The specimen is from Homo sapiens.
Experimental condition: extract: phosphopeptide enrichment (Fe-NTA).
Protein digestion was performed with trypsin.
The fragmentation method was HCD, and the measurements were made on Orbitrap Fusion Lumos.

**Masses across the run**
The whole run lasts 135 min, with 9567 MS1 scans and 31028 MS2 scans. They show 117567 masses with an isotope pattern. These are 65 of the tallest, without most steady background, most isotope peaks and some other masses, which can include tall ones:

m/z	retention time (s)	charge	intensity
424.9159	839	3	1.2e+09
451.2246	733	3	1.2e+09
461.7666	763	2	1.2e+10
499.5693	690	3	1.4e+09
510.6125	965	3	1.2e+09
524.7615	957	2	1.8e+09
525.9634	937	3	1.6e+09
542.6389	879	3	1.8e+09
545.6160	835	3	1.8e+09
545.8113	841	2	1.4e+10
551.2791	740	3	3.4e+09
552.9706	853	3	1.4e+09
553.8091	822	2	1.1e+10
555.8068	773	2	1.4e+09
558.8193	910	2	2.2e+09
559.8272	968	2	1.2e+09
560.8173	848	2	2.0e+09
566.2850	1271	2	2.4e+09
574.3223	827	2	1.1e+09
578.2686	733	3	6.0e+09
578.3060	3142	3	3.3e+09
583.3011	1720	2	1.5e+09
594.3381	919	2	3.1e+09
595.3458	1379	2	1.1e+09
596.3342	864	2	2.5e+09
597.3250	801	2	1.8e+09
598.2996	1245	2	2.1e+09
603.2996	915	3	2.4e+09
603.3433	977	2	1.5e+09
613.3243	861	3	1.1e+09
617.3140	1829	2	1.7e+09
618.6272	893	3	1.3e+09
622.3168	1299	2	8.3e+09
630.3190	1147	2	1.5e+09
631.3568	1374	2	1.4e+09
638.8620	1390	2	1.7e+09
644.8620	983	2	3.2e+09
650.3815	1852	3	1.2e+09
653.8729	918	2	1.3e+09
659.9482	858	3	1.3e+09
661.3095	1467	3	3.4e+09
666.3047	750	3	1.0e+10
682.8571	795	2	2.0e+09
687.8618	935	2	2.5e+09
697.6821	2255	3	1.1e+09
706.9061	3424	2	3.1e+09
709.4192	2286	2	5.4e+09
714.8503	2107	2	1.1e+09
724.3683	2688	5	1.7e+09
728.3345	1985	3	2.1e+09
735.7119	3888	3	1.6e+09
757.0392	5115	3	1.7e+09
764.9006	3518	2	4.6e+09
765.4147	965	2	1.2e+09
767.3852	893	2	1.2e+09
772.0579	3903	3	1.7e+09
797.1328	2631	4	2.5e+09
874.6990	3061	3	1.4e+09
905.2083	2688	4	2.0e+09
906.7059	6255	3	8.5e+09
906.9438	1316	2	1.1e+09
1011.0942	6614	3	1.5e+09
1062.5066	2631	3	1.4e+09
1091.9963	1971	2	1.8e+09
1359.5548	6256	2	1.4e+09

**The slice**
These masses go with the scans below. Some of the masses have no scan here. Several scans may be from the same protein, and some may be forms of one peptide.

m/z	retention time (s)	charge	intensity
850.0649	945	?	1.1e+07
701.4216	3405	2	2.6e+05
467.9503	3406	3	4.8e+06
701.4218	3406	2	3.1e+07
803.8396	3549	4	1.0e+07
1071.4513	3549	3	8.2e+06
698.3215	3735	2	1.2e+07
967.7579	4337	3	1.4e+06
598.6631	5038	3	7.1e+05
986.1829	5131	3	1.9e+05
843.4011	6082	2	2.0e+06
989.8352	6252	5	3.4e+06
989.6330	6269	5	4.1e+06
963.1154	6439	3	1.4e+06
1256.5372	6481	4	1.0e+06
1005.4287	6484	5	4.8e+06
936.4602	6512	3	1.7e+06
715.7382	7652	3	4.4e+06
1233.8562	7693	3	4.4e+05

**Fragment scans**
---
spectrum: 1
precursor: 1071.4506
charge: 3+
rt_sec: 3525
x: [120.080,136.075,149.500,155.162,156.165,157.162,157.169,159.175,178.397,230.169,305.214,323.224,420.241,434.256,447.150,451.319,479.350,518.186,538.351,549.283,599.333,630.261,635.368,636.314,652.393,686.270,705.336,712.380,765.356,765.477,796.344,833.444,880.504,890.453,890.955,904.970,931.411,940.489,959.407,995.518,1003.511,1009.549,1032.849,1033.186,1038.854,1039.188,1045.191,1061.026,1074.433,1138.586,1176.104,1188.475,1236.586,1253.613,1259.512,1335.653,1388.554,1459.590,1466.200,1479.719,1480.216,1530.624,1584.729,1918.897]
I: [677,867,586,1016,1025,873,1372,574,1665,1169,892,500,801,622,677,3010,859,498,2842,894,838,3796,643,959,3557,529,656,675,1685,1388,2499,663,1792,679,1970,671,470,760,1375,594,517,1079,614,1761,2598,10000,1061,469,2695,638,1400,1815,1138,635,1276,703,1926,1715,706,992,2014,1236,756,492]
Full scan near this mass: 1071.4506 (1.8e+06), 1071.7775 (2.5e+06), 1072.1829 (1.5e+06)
Top hit: [TMTpro]-DESC[Carbamidomethyl]YDNAEAAFS[Phospho]DDEEDLNSK[TMTpro]
Match confidence: firm
From: Integrator complex subunit 3 (INTS3, Q68E01)
Explained peaks:
* 120.080 = imm F
* 136.075 = imm Y
* 305.214 = whole tag
* 420.241 = b1
* 451.319 = y1
* 538.351 = y2
* 549.283 = b2
* 635.368 = y3-NH3
* 636.314 = b3
* 652.393 = y3
* 765.477 = y4
* 796.344 = b4
* 880.504 = y5
* 931.411 = a5
* 959.407 = b5
* 1009.549 = y6
* 1074.433 = b6
* 1138.586 = y7
* 1188.475 = b7
* 1236.586 = y8-NH3
* 1253.613 = y8
* 1259.512 = b8
* 1388.554 = b9
* 1459.590 = b10
* 1530.624 = b11
* 1584.729 = y11-H3PO4

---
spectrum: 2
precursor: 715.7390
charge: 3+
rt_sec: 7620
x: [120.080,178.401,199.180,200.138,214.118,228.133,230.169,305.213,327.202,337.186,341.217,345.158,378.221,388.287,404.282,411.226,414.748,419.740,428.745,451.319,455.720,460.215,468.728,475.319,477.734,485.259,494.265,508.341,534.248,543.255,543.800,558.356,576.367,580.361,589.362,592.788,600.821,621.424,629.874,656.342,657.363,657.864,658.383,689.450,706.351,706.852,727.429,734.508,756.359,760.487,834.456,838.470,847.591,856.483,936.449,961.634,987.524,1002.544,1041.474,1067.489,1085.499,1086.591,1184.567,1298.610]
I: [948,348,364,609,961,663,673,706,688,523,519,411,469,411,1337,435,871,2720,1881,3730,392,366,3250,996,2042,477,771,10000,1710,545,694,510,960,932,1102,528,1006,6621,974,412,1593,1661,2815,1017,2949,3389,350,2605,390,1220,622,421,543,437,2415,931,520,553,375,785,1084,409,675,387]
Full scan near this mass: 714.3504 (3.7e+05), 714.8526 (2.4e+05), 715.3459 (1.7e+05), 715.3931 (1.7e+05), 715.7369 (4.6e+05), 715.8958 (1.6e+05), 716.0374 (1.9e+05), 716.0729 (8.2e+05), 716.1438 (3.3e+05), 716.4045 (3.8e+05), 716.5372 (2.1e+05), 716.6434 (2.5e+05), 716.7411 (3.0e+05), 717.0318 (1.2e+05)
Top hit: [TMTpro]-VANS[Phospho]PTMVNLLLGK[TMTpro]
Match confidence: firm
From: Ankyrin repeat domain-containing protein 11 (ANKRD11, Q6UB99)
Explained peaks:
* 200.138 = NL-CO internal
* 214.118 = VN internal
* 228.133 = NL internal
* 305.213 = whole tag
* 327.202 = VNL internal
* 341.217 = NLL internal
* 345.158 = MVN internal
* 404.282 = b1
* 451.319 = y1
* 475.319 = b2
* 508.341 = y2
* 543.255 = PTMVN internal
* 589.362 = b3
* 621.424 = y3
* 656.342 = PTMVNL internal
* 658.383 = b4-H3PO4
* 734.508 = y4
* 756.359 = b4
* 847.591 = y5
* 856.483 = b6-H3PO4
* 936.449 = b6-H2O
* 961.634 = y6
* 987.524 = b7-H3PO4
* 1067.489 = b7-H2O
* 1085.499 = b7
* 1086.591 = b8-H3PO4
* 1184.567 = b8
* 1298.610 = b9

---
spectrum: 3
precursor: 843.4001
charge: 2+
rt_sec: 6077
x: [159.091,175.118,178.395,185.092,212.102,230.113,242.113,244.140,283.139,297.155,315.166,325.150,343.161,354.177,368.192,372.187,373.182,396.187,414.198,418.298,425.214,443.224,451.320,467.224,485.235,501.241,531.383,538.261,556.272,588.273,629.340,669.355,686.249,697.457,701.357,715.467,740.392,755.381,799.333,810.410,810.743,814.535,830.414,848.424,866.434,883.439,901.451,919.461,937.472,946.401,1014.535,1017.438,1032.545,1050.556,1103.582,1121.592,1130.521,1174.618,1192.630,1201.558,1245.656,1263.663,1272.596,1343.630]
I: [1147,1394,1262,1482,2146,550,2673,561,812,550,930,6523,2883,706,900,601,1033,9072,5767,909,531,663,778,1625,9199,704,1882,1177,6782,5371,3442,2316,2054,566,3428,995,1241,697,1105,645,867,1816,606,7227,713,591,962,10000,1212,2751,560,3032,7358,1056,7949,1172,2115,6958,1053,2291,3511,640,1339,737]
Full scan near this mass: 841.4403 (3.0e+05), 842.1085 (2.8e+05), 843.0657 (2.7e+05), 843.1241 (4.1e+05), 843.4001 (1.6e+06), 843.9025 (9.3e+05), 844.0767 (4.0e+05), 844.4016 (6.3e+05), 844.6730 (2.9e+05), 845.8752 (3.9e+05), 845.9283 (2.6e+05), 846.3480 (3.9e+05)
Top hit: [Acetyl]-AAGTAAALAFLSQES[Phospho]R
Match confidence: firm
From: Nucleoplasmin-3 (NPM3, O75607)
Explained peaks:
* 175.118 = y1
* 185.092 = b2
* 212.102 = AGT-H2O internal
* 230.113 = AGT internal
* 242.113 = b3
* 244.140 = y2-H3PO4
* 315.166 = a4
* 325.150 = b4-H2O
* 343.161 = b4
* 373.182 = y3-H3PO4
* 396.187 = b5-H2O
* 414.198 = b5
* 467.224 = b6-H2O
* 485.235 = b6
* 501.241 = y4-H3PO4
* 538.261 = b7-H2O
* 556.272 = b7
* 588.273 = y5-H3PO4
* 669.355 = b8
* 686.249 = y5
* 701.357 = y6-H3PO4
* 740.392 = b9
* 799.333 = y6
* 848.424 = y7-H3PO4
* 919.461 = y8-H3PO4
* 946.401 = y7
* 1017.438 = y8
* 1032.545 = y9-H3PO4
* 1103.582 = y10-H3PO4
* 1130.521 = y9
* 1174.618 = y11-H3PO4
* 1201.558 = y10
* 1245.656 = y12-H3PO4
* 1272.596 = y11
* 1343.630 = y12

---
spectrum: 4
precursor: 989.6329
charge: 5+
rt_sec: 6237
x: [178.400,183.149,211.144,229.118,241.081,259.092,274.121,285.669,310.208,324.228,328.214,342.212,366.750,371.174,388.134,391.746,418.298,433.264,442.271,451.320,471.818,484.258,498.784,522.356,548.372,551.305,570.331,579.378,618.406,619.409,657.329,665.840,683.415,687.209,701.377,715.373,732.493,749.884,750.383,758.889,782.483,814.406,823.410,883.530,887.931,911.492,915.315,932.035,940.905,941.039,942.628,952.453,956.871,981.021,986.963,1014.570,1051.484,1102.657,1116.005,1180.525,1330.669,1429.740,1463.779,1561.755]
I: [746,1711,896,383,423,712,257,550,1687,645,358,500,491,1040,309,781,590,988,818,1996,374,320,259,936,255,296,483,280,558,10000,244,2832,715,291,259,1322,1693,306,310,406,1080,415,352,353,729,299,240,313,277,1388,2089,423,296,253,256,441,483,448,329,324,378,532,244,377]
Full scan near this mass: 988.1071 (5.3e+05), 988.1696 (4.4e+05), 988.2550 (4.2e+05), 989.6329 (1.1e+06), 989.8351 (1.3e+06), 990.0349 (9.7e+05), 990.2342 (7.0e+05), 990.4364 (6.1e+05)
Top hit: [TMTpro]-HQIVTMSNDVSEEES[Phospho]EEEEEDS[Phospho]DEEEVELC[Carbamidomethyl]PILPAK[TMTpro] picked at isotope +1
Match confidence: good
From: Nucleoplasmin-3 (NPM3, O75607)
Explained peaks:
* 183.149 = PI-CO internal
* 211.144 = PI internal
* 229.118 = EV internal
* 241.081 = EE-H2O internal
* 259.092 = EE internal
* 274.121 = LC[Carbamidomethyl] internal
* 285.669 = b2(2+)
* 310.208 = y3(2+)
* 324.228 = PIL internal
* 342.212 = b3(2+)
* 366.750 = y4(2+)
* 371.174 = LC[Carbamidomethyl]P internal
* 388.134 = EEE internal
* 391.746 = b4(2+)
* 433.264 = b5-H2O(2+)
* 442.271 = b1
* 451.320 = y1
* 471.818 = y6(2+)
* 484.258 = LC[Carbamidomethyl]PI internal
* 498.784 = b6-H2O(2+)
* 522.356 = y2
* 551.305 = b7(2+)
* 570.331 = b2
* 619.409 = y3
* 657.329 = b9-NH3(2+)
* 665.840 = b9(2+)
* 683.415 = b3
* 715.373 = b10(2+)
* 732.493 = y4
* 749.884 = b11-H2O(2+)
* 750.383 = b11-NH3(2+)
* 758.889 = b11(2+)
* 782.483 = b4
* 814.406 = b12-H2O(2+)
* 823.410 = b12(2+)
* 883.530 = b5
* 887.931 = b13(2+)
* 942.628 = y6
* 952.453 = b14(2+)
* 986.963 = b15-H3PO4(2+)
* 1014.570 = b6
* 1051.484 = b16-H3PO4(2+)
* 1102.657 = y7
* 1116.005 = b17-H3PO4(2+)
* 1180.525 = b18-H3PO4(2+)
* 1330.669 = b9
* 1429.740 = b10

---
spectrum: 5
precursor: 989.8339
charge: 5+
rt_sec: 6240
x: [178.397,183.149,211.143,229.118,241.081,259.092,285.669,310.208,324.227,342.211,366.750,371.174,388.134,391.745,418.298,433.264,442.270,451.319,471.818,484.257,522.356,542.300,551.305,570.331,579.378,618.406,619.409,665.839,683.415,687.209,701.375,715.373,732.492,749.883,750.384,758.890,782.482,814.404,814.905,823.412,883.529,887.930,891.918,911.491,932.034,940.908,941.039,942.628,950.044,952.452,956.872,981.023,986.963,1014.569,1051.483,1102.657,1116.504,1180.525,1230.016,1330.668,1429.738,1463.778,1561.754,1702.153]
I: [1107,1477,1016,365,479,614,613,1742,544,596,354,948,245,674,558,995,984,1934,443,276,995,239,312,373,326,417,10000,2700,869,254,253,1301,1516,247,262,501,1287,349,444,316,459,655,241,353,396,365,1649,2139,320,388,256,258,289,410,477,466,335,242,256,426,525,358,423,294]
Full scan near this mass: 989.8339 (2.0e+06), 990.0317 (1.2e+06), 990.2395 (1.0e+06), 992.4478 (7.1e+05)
Top hit: [TMTpro]-HQIVTMSNDVSEEES[Phospho]EEEEEDS[Phospho]DEEEVELC[Carbamidomethyl]PILPAK[TMTpro] picked at isotope +2
Match confidence: firm
From: Nucleoplasmin-3 (NPM3, O75607)
Explained peaks:
* 183.149 = PI-CO internal
* 211.143 = PI internal
* 229.118 = EV internal
* 241.081 = EE-H2O internal
* 259.092 = EE internal
* 285.669 = b2(2+)
* 310.208 = y3(2+)
* 324.227 = PIL internal
* 342.211 = b3(2+)
* 366.750 = y4(2+)
* 371.174 = LC[Carbamidomethyl]P internal
* 388.134 = EEE internal
* 391.745 = b4(2+)
* 433.264 = b5-H2O(2+)
* 442.270 = b1
* 451.319 = y1
* 471.818 = y6(2+)
* 484.257 = LC[Carbamidomethyl]PI internal
* 522.356 = y2
* 542.300 = b7-H2O(2+)
* 551.305 = b7(2+)
* 570.331 = b2
* 619.409 = y3
* 665.839 = b9(2+)
* 683.415 = b3
* 715.373 = b10(2+)
* 732.492 = y4
* 749.883 = b11-H2O(2+)
* 750.384 = b11-H2O(2+) M+1
* 758.890 = b11(2+)
* 782.482 = b4
* 814.404 = b12-H2O(2+)
* 814.905 = b12-NH3(2+)
* 823.412 = b12(2+)
* 883.529 = b5
* 887.930 = b13(2+)
* 942.628 = y6
* 952.452 = b14(2+)
* 986.963 = b15-H3PO4(2+)
* 1014.569 = b6
* 1051.483 = b16-H3PO4(2+)
* 1102.657 = y7
* 1180.525 = b18-H3PO4(2+)
* 1330.668 = b9
* 1429.738 = b10

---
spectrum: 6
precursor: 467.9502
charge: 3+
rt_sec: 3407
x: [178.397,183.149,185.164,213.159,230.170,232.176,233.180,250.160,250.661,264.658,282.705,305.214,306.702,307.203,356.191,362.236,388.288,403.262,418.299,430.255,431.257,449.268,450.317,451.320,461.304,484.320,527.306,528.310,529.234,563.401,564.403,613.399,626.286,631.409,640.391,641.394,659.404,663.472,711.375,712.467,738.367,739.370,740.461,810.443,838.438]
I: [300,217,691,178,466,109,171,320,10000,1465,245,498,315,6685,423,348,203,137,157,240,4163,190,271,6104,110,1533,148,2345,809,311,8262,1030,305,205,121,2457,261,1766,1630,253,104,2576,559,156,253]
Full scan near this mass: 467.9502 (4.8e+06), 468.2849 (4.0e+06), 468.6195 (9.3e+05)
Top hit: [TMTpro]-GS[Phospho]PLVLK[TMTpro]
Match confidence: firm
From: Ankyrin repeat domain-containing protein 11 (ANKRD11, Q6UB99)
Explained peaks:
* 185.164 = LV-CO internal
* 213.159 = LV internal
* 282.705 = y2(2+)
* 305.214 = whole tag
* 362.236 = b1
* 431.257 = b2-H3PO4
* 451.320 = y1
* 528.310 = b3-H3PO4
* 529.234 = b2
* 564.403 = y2
* 626.286 = b3
* 641.394 = b4-H3PO4
* 663.472 = y3
* 711.375 = a4
* 739.370 = b4
* 740.461 = b5-H3PO4
* 810.443 = a5
* 838.438 = b5

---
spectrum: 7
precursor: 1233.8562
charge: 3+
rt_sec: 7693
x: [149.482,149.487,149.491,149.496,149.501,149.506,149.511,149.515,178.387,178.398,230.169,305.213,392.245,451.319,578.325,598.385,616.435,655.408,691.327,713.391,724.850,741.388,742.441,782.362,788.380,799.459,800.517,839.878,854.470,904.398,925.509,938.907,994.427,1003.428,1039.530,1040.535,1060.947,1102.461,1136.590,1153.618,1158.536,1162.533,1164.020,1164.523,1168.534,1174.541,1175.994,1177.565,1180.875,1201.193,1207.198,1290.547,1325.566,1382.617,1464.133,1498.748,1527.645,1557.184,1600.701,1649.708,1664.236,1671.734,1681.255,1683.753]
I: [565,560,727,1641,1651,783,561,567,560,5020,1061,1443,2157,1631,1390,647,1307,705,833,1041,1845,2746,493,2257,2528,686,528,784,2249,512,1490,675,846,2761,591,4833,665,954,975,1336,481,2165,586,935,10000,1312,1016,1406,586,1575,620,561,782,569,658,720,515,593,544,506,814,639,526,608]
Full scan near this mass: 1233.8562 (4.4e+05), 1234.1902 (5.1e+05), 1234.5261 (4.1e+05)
Top hit: [TMTpro]-SWYIADIFT[Phospho]DES[Phospho]EDDRDSC[Carbamidomethyl]MGSGFK[TMTpro]
Match confidence: firm
From: Ankyrin repeat domain-containing protein 11 (ANKRD11, Q6UB99)
Explained peaks:
* 305.213 = whole tag
* 392.245 = b1
* 451.319 = y1
* 578.325 = b2
* 598.385 = y2
* 655.408 = y3
* 713.391 = a3
* 724.850 = y10(2+)
* 741.388 = b3
* 742.441 = y4
* 782.362 = y11(2+)
* 799.459 = y5
* 839.878 = y12(2+)
* 854.470 = b4
* 904.398 = y13(2+)
* 925.509 = b5
* 938.907 = y14-H3PO4(2+)
* 1003.428 = y15-H3PO4(2+)
* 1040.535 = b6
* 1060.947 = y16-H3PO4(2+)
* 1153.618 = b7
* 1177.565 = y8
* 1201.193 = precursor-H3PO4(3+)
* 1498.748 = b10-H3PO4

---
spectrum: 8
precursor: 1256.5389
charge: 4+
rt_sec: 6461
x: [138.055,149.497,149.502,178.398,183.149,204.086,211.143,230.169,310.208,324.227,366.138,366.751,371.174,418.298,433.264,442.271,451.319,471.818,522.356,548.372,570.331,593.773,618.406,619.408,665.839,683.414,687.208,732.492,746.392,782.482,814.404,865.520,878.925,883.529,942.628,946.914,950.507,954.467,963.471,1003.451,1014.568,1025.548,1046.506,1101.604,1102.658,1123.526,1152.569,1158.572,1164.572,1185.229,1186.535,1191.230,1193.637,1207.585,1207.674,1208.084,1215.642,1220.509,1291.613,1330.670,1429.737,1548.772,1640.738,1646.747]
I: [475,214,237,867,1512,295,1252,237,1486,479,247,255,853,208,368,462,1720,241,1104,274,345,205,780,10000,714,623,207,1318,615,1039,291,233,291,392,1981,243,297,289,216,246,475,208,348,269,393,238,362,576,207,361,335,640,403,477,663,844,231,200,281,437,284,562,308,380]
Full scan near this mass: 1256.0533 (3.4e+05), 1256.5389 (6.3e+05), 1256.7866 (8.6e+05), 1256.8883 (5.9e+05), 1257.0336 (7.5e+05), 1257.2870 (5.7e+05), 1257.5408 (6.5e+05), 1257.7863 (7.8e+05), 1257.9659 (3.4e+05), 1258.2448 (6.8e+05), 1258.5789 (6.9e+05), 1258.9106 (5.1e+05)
Top hit: [TMTpro]-HQIVTMSNDVS[Phospho]EEES[Phospho]EEEEEDS[Phospho]DEEEVELC[Carbamidomethyl]PILPAK[TMTpro]
Match confidence: good
From: Nucleoplasmin-3 (NPM3, O75607)
Explained peaks:
* 183.149 = PI-CO internal
* 211.143 = PI internal
* 310.208 = y3(2+)
* 324.227 = PIL internal
* 366.751 = y4(2+)
* 371.174 = LC[Carbamidomethyl]P internal
* 433.264 = b5-H2O(2+)
* 442.271 = b1
* 451.319 = y1
* 471.818 = y6(2+)
* 522.356 = y2
* 570.331 = b2
* 619.408 = y3
* 665.839 = b9(2+)
* 683.414 = b3
* 732.492 = y4
* 782.482 = b4
* 814.404 = b12-H3PO4(2+)
* 865.520 = b5-H2O
* 878.925 = b13-H3PO4(2+)
* 883.529 = b5
* 942.628 = y6
* 1014.568 = b6
* 1101.604 = b7
* 1102.658 = y7
* 1215.642 = b8
* 1220.509 = b18-H3PO4(2+)
* 1330.670 = b9
* 1429.737 = b10

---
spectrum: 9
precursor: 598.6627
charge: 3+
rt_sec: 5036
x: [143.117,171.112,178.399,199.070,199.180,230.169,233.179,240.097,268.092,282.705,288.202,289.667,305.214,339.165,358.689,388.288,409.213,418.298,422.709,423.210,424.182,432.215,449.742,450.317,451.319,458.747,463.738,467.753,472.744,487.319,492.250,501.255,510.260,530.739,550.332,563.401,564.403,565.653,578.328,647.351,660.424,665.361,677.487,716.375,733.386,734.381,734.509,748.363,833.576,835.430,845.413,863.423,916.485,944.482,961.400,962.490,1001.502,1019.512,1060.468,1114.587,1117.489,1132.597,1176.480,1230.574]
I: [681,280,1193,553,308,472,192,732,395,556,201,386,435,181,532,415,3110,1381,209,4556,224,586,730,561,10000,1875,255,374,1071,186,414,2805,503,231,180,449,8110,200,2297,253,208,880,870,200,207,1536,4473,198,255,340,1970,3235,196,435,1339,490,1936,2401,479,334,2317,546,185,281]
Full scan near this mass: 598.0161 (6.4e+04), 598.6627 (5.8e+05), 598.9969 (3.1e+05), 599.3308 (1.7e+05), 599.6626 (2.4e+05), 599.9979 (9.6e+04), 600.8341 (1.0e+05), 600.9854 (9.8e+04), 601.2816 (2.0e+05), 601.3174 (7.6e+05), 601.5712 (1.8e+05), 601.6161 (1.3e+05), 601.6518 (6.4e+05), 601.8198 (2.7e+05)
Top hit: [TMTpro]-LC[Carbamidomethyl]SS[Phospho]EVGLLK[TMTpro]
Match confidence: good
From: Transmembrane protein 45A (TMEM45A, Q9NWC5)
Explained peaks:
* 143.117 = GL-CO internal
* 171.112 = GL internal
* 282.705 = y2(2+)
* 305.214 = whole tag
* 418.298 = b1
* 451.319 = y1
* 550.332 = a2
* 564.403 = y2
* 578.328 = b2
* 647.351 = b3-H2O
* 665.361 = b3
* 677.487 = y3
* 734.381 = b4-H3PO4
* 734.509 = y4
* 833.576 = y5
* 863.423 = b5-H3PO4
* 961.400 = b5
* 962.490 = b6-H3PO4
* 1019.512 = b7-H3PO4
* 1060.468 = b6
* 1117.489 = b7
* 1132.597 = b8-H3PO4
* 1230.574 = b8

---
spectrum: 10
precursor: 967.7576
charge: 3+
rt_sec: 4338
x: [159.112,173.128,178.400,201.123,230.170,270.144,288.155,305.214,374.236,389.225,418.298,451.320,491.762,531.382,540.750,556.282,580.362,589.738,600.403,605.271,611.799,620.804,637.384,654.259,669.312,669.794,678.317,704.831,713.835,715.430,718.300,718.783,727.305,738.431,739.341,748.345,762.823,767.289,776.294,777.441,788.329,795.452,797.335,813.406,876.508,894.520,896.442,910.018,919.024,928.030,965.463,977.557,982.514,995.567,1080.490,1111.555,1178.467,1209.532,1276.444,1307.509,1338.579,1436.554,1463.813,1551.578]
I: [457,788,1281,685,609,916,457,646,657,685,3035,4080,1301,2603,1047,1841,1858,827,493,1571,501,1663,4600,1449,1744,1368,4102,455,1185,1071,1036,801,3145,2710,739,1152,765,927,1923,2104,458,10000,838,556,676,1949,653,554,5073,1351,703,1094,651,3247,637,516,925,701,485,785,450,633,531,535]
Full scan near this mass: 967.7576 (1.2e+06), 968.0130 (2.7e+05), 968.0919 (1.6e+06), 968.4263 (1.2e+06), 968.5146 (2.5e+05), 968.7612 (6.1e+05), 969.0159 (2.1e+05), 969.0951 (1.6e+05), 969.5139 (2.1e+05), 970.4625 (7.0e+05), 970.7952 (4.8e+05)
Top hit: [TMTpro]-ILS[Phospho]DT[Phospho]S[Phospho]DEEDASVTVGTGEK[TMTpro]
Match confidence: firm
From: Ankyrin repeat domain-containing protein 11 (ANKRD11, Q6UB99)
Explained peaks:
* 173.128 = VT-CO internal
* 201.123 = VT internal
* 270.144 = SVT-H2O internal
* 288.155 = SVT internal
* 305.214 = whole tag
* 389.225 = y5-H2O(2+)
* 418.298 = b1
* 451.320 = y1
* 531.382 = b2
* 580.362 = y2
* 600.403 = b3-H3PO4
* 637.384 = y3
* 715.430 = b4-H3PO4
* 738.431 = y4
* 777.441 = y5-H2O
* 795.452 = y5
* 813.406 = b4
* 876.508 = y6-H2O
* 894.520 = y6
* 896.442 = b5-H3PO4
* 977.557 = y7-H2O
* 995.567 = y7
* 1178.467 = b7-H3PO4
* 1276.444 = b7
* 1307.509 = b8-H3PO4
* 1436.554 = b9-H3PO4
* 1551.578 = b10-H3PO4

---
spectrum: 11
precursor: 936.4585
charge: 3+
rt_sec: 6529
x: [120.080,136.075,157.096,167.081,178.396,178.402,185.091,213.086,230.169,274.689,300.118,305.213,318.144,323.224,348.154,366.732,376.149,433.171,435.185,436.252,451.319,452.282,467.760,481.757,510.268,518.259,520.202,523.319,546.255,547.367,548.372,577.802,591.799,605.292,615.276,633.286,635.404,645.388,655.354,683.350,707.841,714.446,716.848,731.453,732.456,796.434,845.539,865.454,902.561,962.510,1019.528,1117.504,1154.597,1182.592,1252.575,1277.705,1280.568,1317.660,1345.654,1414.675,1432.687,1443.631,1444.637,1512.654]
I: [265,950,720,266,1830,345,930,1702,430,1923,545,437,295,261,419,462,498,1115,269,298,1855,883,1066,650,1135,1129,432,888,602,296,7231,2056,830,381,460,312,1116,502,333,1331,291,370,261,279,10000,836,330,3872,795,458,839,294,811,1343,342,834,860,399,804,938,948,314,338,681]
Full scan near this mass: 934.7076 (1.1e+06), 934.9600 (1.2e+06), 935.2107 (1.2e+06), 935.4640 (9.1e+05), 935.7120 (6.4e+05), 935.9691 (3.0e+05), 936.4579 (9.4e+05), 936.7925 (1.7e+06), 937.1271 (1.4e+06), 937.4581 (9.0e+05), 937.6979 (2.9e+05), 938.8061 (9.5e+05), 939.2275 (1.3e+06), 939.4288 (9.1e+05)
Top hit: [TMTpro]-FAC[Carbamidomethyl]LS[Phospho]PGYYSPDYGLPSPK[TMTpro]
Match confidence: firm
From: Ankyrin repeat domain-containing protein 11 (ANKRD11, Q6UB99)
Explained peaks:
* 120.080 = imm F
* 136.075 = imm Y
* 157.096 = SP-CO internal
* 167.081 = SP-H2O internal
* 185.091 = SP internal
* 213.086 = PD internal
* 274.689 = y2(2+)
* 300.118 = SPD internal
* 305.213 = whole tag
* 318.144 = PGY internal
* 348.154 = YSP internal
* 366.732 = y4(2+)
* 376.149 = PDY internal
* 433.171 = PDYG internal
* 451.319 = y1
* 452.282 = b1
* 523.319 = b2
* 546.255 = PDYGL internal
* 548.372 = y2
* 635.404 = y3
* 655.354 = a3
* 683.350 = b3
* 714.446 = y4-H2O
* 732.456 = y4
* 796.434 = b4
* 845.539 = y5
* 865.454 = b5-H3PO4
* 902.561 = y6
* 962.510 = b6-H3PO4
* 1019.528 = b7-H3PO4
* 1117.504 = b7
* 1182.592 = b8-H3PO4
* 1252.575 = a8
* 1277.705 = y9
* 1280.568 = b8
* 1345.654 = b9-H3PO4
* 1432.687 = b10-H3PO4
* 1443.631 = b9
* 1444.637 = b9 M+1
* 1512.654 = b10-H2O

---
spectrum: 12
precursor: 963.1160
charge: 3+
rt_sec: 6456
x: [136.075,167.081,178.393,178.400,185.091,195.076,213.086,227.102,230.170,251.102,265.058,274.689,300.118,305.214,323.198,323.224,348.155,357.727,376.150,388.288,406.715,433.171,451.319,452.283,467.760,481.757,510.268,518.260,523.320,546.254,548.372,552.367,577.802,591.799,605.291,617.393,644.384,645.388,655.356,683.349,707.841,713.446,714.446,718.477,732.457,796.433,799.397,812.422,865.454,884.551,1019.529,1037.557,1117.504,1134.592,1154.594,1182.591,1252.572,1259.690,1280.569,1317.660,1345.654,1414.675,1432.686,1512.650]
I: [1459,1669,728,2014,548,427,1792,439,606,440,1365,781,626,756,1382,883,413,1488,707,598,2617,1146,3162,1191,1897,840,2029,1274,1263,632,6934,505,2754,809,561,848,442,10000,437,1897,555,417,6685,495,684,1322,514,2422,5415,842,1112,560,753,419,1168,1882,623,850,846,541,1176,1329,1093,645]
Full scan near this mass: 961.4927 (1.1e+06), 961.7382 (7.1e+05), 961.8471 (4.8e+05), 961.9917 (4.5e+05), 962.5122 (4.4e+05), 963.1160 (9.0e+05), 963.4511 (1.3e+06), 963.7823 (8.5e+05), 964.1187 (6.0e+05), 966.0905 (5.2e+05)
Compared with scan 11, the neutral mass is about 79.97 Da heavier. Recurring here: that scan's b2, b3, b4, b7, b8, y1, y2 and y2(2+). Moved by the same mass, divided by the ion's charge: that scan's y4 to 812.422, y4(2+) to 406.715.
Top hit: [TMTpro]-FAC[Carbamidomethyl]LS[Phospho]PGYYSPDYGLPS[Phospho]PK[TMTpro]
Match confidence: firm
From: Ankyrin repeat domain-containing protein 11 (ANKRD11, Q6UB99)
Explained peaks:
* 136.075 = imm Y
* 167.081 = SP-H2O internal
* 185.091 = SP internal
* 213.086 = PD internal
* 251.102 = YS internal
* 265.058 = S[Phospho]P internal
* 274.689 = y2(2+)
* 300.118 = SPD internal
* 305.214 = whole tag
* 348.155 = YSP internal
* 357.727 = y4-H3PO4(2+)
* 376.150 = PDY internal
* 406.715 = y4(2+)
* 433.171 = PDYG internal
* 451.319 = y1
* 452.283 = b1
* 523.320 = b2
* 546.254 = PDYGL internal
* 548.372 = y2
* 617.393 = y3-H3PO4
* 655.356 = a3
* 683.349 = b3
* 714.446 = y4-H3PO4
* 796.433 = b4
* 812.422 = y4
* 865.454 = b5-H3PO4
* 884.551 = y6-H3PO4
* 1019.529 = b7-H3PO4
* 1117.504 = b7
* 1182.591 = b8-H3PO4
* 1252.572 = a8
* 1259.690 = y9-H3PO4
* 1280.569 = b8
* 1345.654 = b9-H3PO4
* 1432.686 = b10-H3PO4
* 1512.650 = b10-H2O

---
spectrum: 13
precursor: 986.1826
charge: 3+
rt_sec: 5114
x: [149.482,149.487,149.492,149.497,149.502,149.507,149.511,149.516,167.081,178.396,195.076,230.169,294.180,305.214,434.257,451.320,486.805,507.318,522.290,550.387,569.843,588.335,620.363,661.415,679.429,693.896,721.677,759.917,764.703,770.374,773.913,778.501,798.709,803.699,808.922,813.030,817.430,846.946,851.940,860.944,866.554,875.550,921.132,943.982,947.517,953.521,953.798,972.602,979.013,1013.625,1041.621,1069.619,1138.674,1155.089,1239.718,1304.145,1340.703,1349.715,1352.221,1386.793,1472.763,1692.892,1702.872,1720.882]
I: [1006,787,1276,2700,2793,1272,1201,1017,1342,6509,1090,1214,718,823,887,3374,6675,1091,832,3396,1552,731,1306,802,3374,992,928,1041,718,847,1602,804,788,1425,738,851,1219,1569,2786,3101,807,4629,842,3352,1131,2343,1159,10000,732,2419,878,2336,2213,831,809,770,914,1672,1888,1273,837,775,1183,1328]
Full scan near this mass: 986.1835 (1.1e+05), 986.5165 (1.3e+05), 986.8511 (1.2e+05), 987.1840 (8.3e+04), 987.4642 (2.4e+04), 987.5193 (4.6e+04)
Top hit: [TMTpro]-EK[TMTpro]FPEFC[Carbamidomethyl]SSPS[Phospho]PPVEVK[TMTpro]
Match confidence: firm
From: Integrator complex subunit 3 (INTS3, Q68E01)
Explained peaks:
* 294.180 = PPV internal
* 305.214 = whole tag
* 434.257 = b1
* 451.320 = y1
* 486.805 = y6(2+)
* 507.318 = b3(2+)
* 522.290 = PPVEV internal
* 550.387 = y2
* 569.843 = y8-H3PO4(2+)
* 620.363 = b5(2+)
* 661.415 = y3-H2O
* 679.429 = y3
* 693.896 = b6(2+)
* 773.913 = b7(2+)
* 778.501 = y4
* 808.922 = b8-NH3(2+)
* 817.430 = b8(2+)
* 851.940 = b9-H2O(2+)
* 860.944 = b9(2+)
* 866.554 = b2
* 875.550 = y5
* 943.982 = b11-H3PO4(2+)
* 953.521 = precursor-H3PO4(3+)
* 972.602 = y6
* 1013.625 = b3
* 1041.621 = y7-H3PO4
* 1138.674 = y8-H3PO4
* 1155.089 = b15-H3PO4(2+)
* 1239.718 = b5
* 1386.793 = b6
* 1472.763 = y11-H3PO4
* 1692.892 = a9
* 1702.872 = b9-H2O
* 1720.882 = b9

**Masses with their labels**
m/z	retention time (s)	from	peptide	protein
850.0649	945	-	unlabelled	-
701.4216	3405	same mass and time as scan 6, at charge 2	[TMTpro]-GS[Phospho]PLVLK[TMTpro]	ANKRD11
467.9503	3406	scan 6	[TMTpro]-GS[Phospho]PLVLK[TMTpro]	ANKRD11
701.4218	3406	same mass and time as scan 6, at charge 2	[TMTpro]-GS[Phospho]PLVLK[TMTpro]	ANKRD11
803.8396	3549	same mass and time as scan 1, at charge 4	[TMTpro]-DESC[Carbamidomethyl]YDNAEAAFS[Phospho]DDEEDLNSK[TMTpro]	INTS3
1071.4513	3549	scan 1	[TMTpro]-DESC[Carbamidomethyl]YDNAEAAFS[Phospho]DDEEDLNSK[TMTpro]	INTS3
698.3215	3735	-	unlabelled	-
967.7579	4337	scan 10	[TMTpro]-ILS[Phospho]DT[Phospho]S[Phospho]DEEDASVTVGTGEK[TMTpro]	ANKRD11
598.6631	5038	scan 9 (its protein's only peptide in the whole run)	[TMTpro]-LC[Carbamidomethyl]SS[Phospho]EVGLLK[TMTpro]	TMEM45A (rests on one peptide)
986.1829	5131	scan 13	[TMTpro]-EK[TMTpro]FPEFC[Carbamidomethyl]SSPS[Phospho]PPVEVK[TMTpro]	INTS3
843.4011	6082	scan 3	[Acetyl]-AAGTAAALAFLSQES[Phospho]R	NPM3
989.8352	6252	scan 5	[TMTpro]-HQIVTMSNDVSEEES[Phospho]EEEEEDS[Phospho]DEEEVELC[Carbamidomethyl]PILPAK[TMTpro] picked at isotope +2	NPM3
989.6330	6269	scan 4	[TMTpro]-HQIVTMSNDVSEEES[Phospho]EEEEEDS[Phospho]DEEEVELC[Carbamidomethyl]PILPAK[TMTpro] picked at isotope +1	NPM3
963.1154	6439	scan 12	[TMTpro]-FAC[Carbamidomethyl]LS[Phospho]PGYYSPDYGLPS[Phospho]PK[TMTpro]	ANKRD11
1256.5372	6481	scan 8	[TMTpro]-HQIVTMSNDVS[Phospho]EEES[Phospho]EEEEEDS[Phospho]DEEEVELC[Carbamidomethyl]PILPAK[TMTpro]	NPM3
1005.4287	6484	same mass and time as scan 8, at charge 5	[TMTpro]-HQIVTMSNDVS[Phospho]EEES[Phospho]EEEEEDS[Phospho]DEEEVELC[Carbamidomethyl]PILPAK[TMTpro]	NPM3
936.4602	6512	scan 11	[TMTpro]-FAC[Carbamidomethyl]LS[Phospho]PGYYSPDYGLPSPK[TMTpro]	ANKRD11
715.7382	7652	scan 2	[TMTpro]-VANS[Phospho]PTMVNLLLGK[TMTpro]	ANKRD11
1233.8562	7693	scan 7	[TMTpro]-SWYIADIFT[Phospho]DES[Phospho]EDDRDSC[Carbamidomethyl]MGSGFK[TMTpro]	ANKRD11

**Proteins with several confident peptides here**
- Scans 1 and 13: 2 peptides of Integrator complex subunit 3 (INTS3, Q68E01). These scans cover residues 492-508 and 525-546 of its 1043 residues.
- Scans 2, 6, 7, 10, 11 and 12: 5 peptides of Ankyrin repeat domain-containing protein 11 (ANKRD11, Q6UB99). These scans cover residues 273-286, 406-425, 504-510, 1112-1136 and 1843-1861 of its 2663 residues.
- Scans 3, 4, 5 and 8: 2 peptides of Nucleoplasmin-3 (NPM3, O75607). These scans cover residues 2-17 and 137-172 of its 178 residues.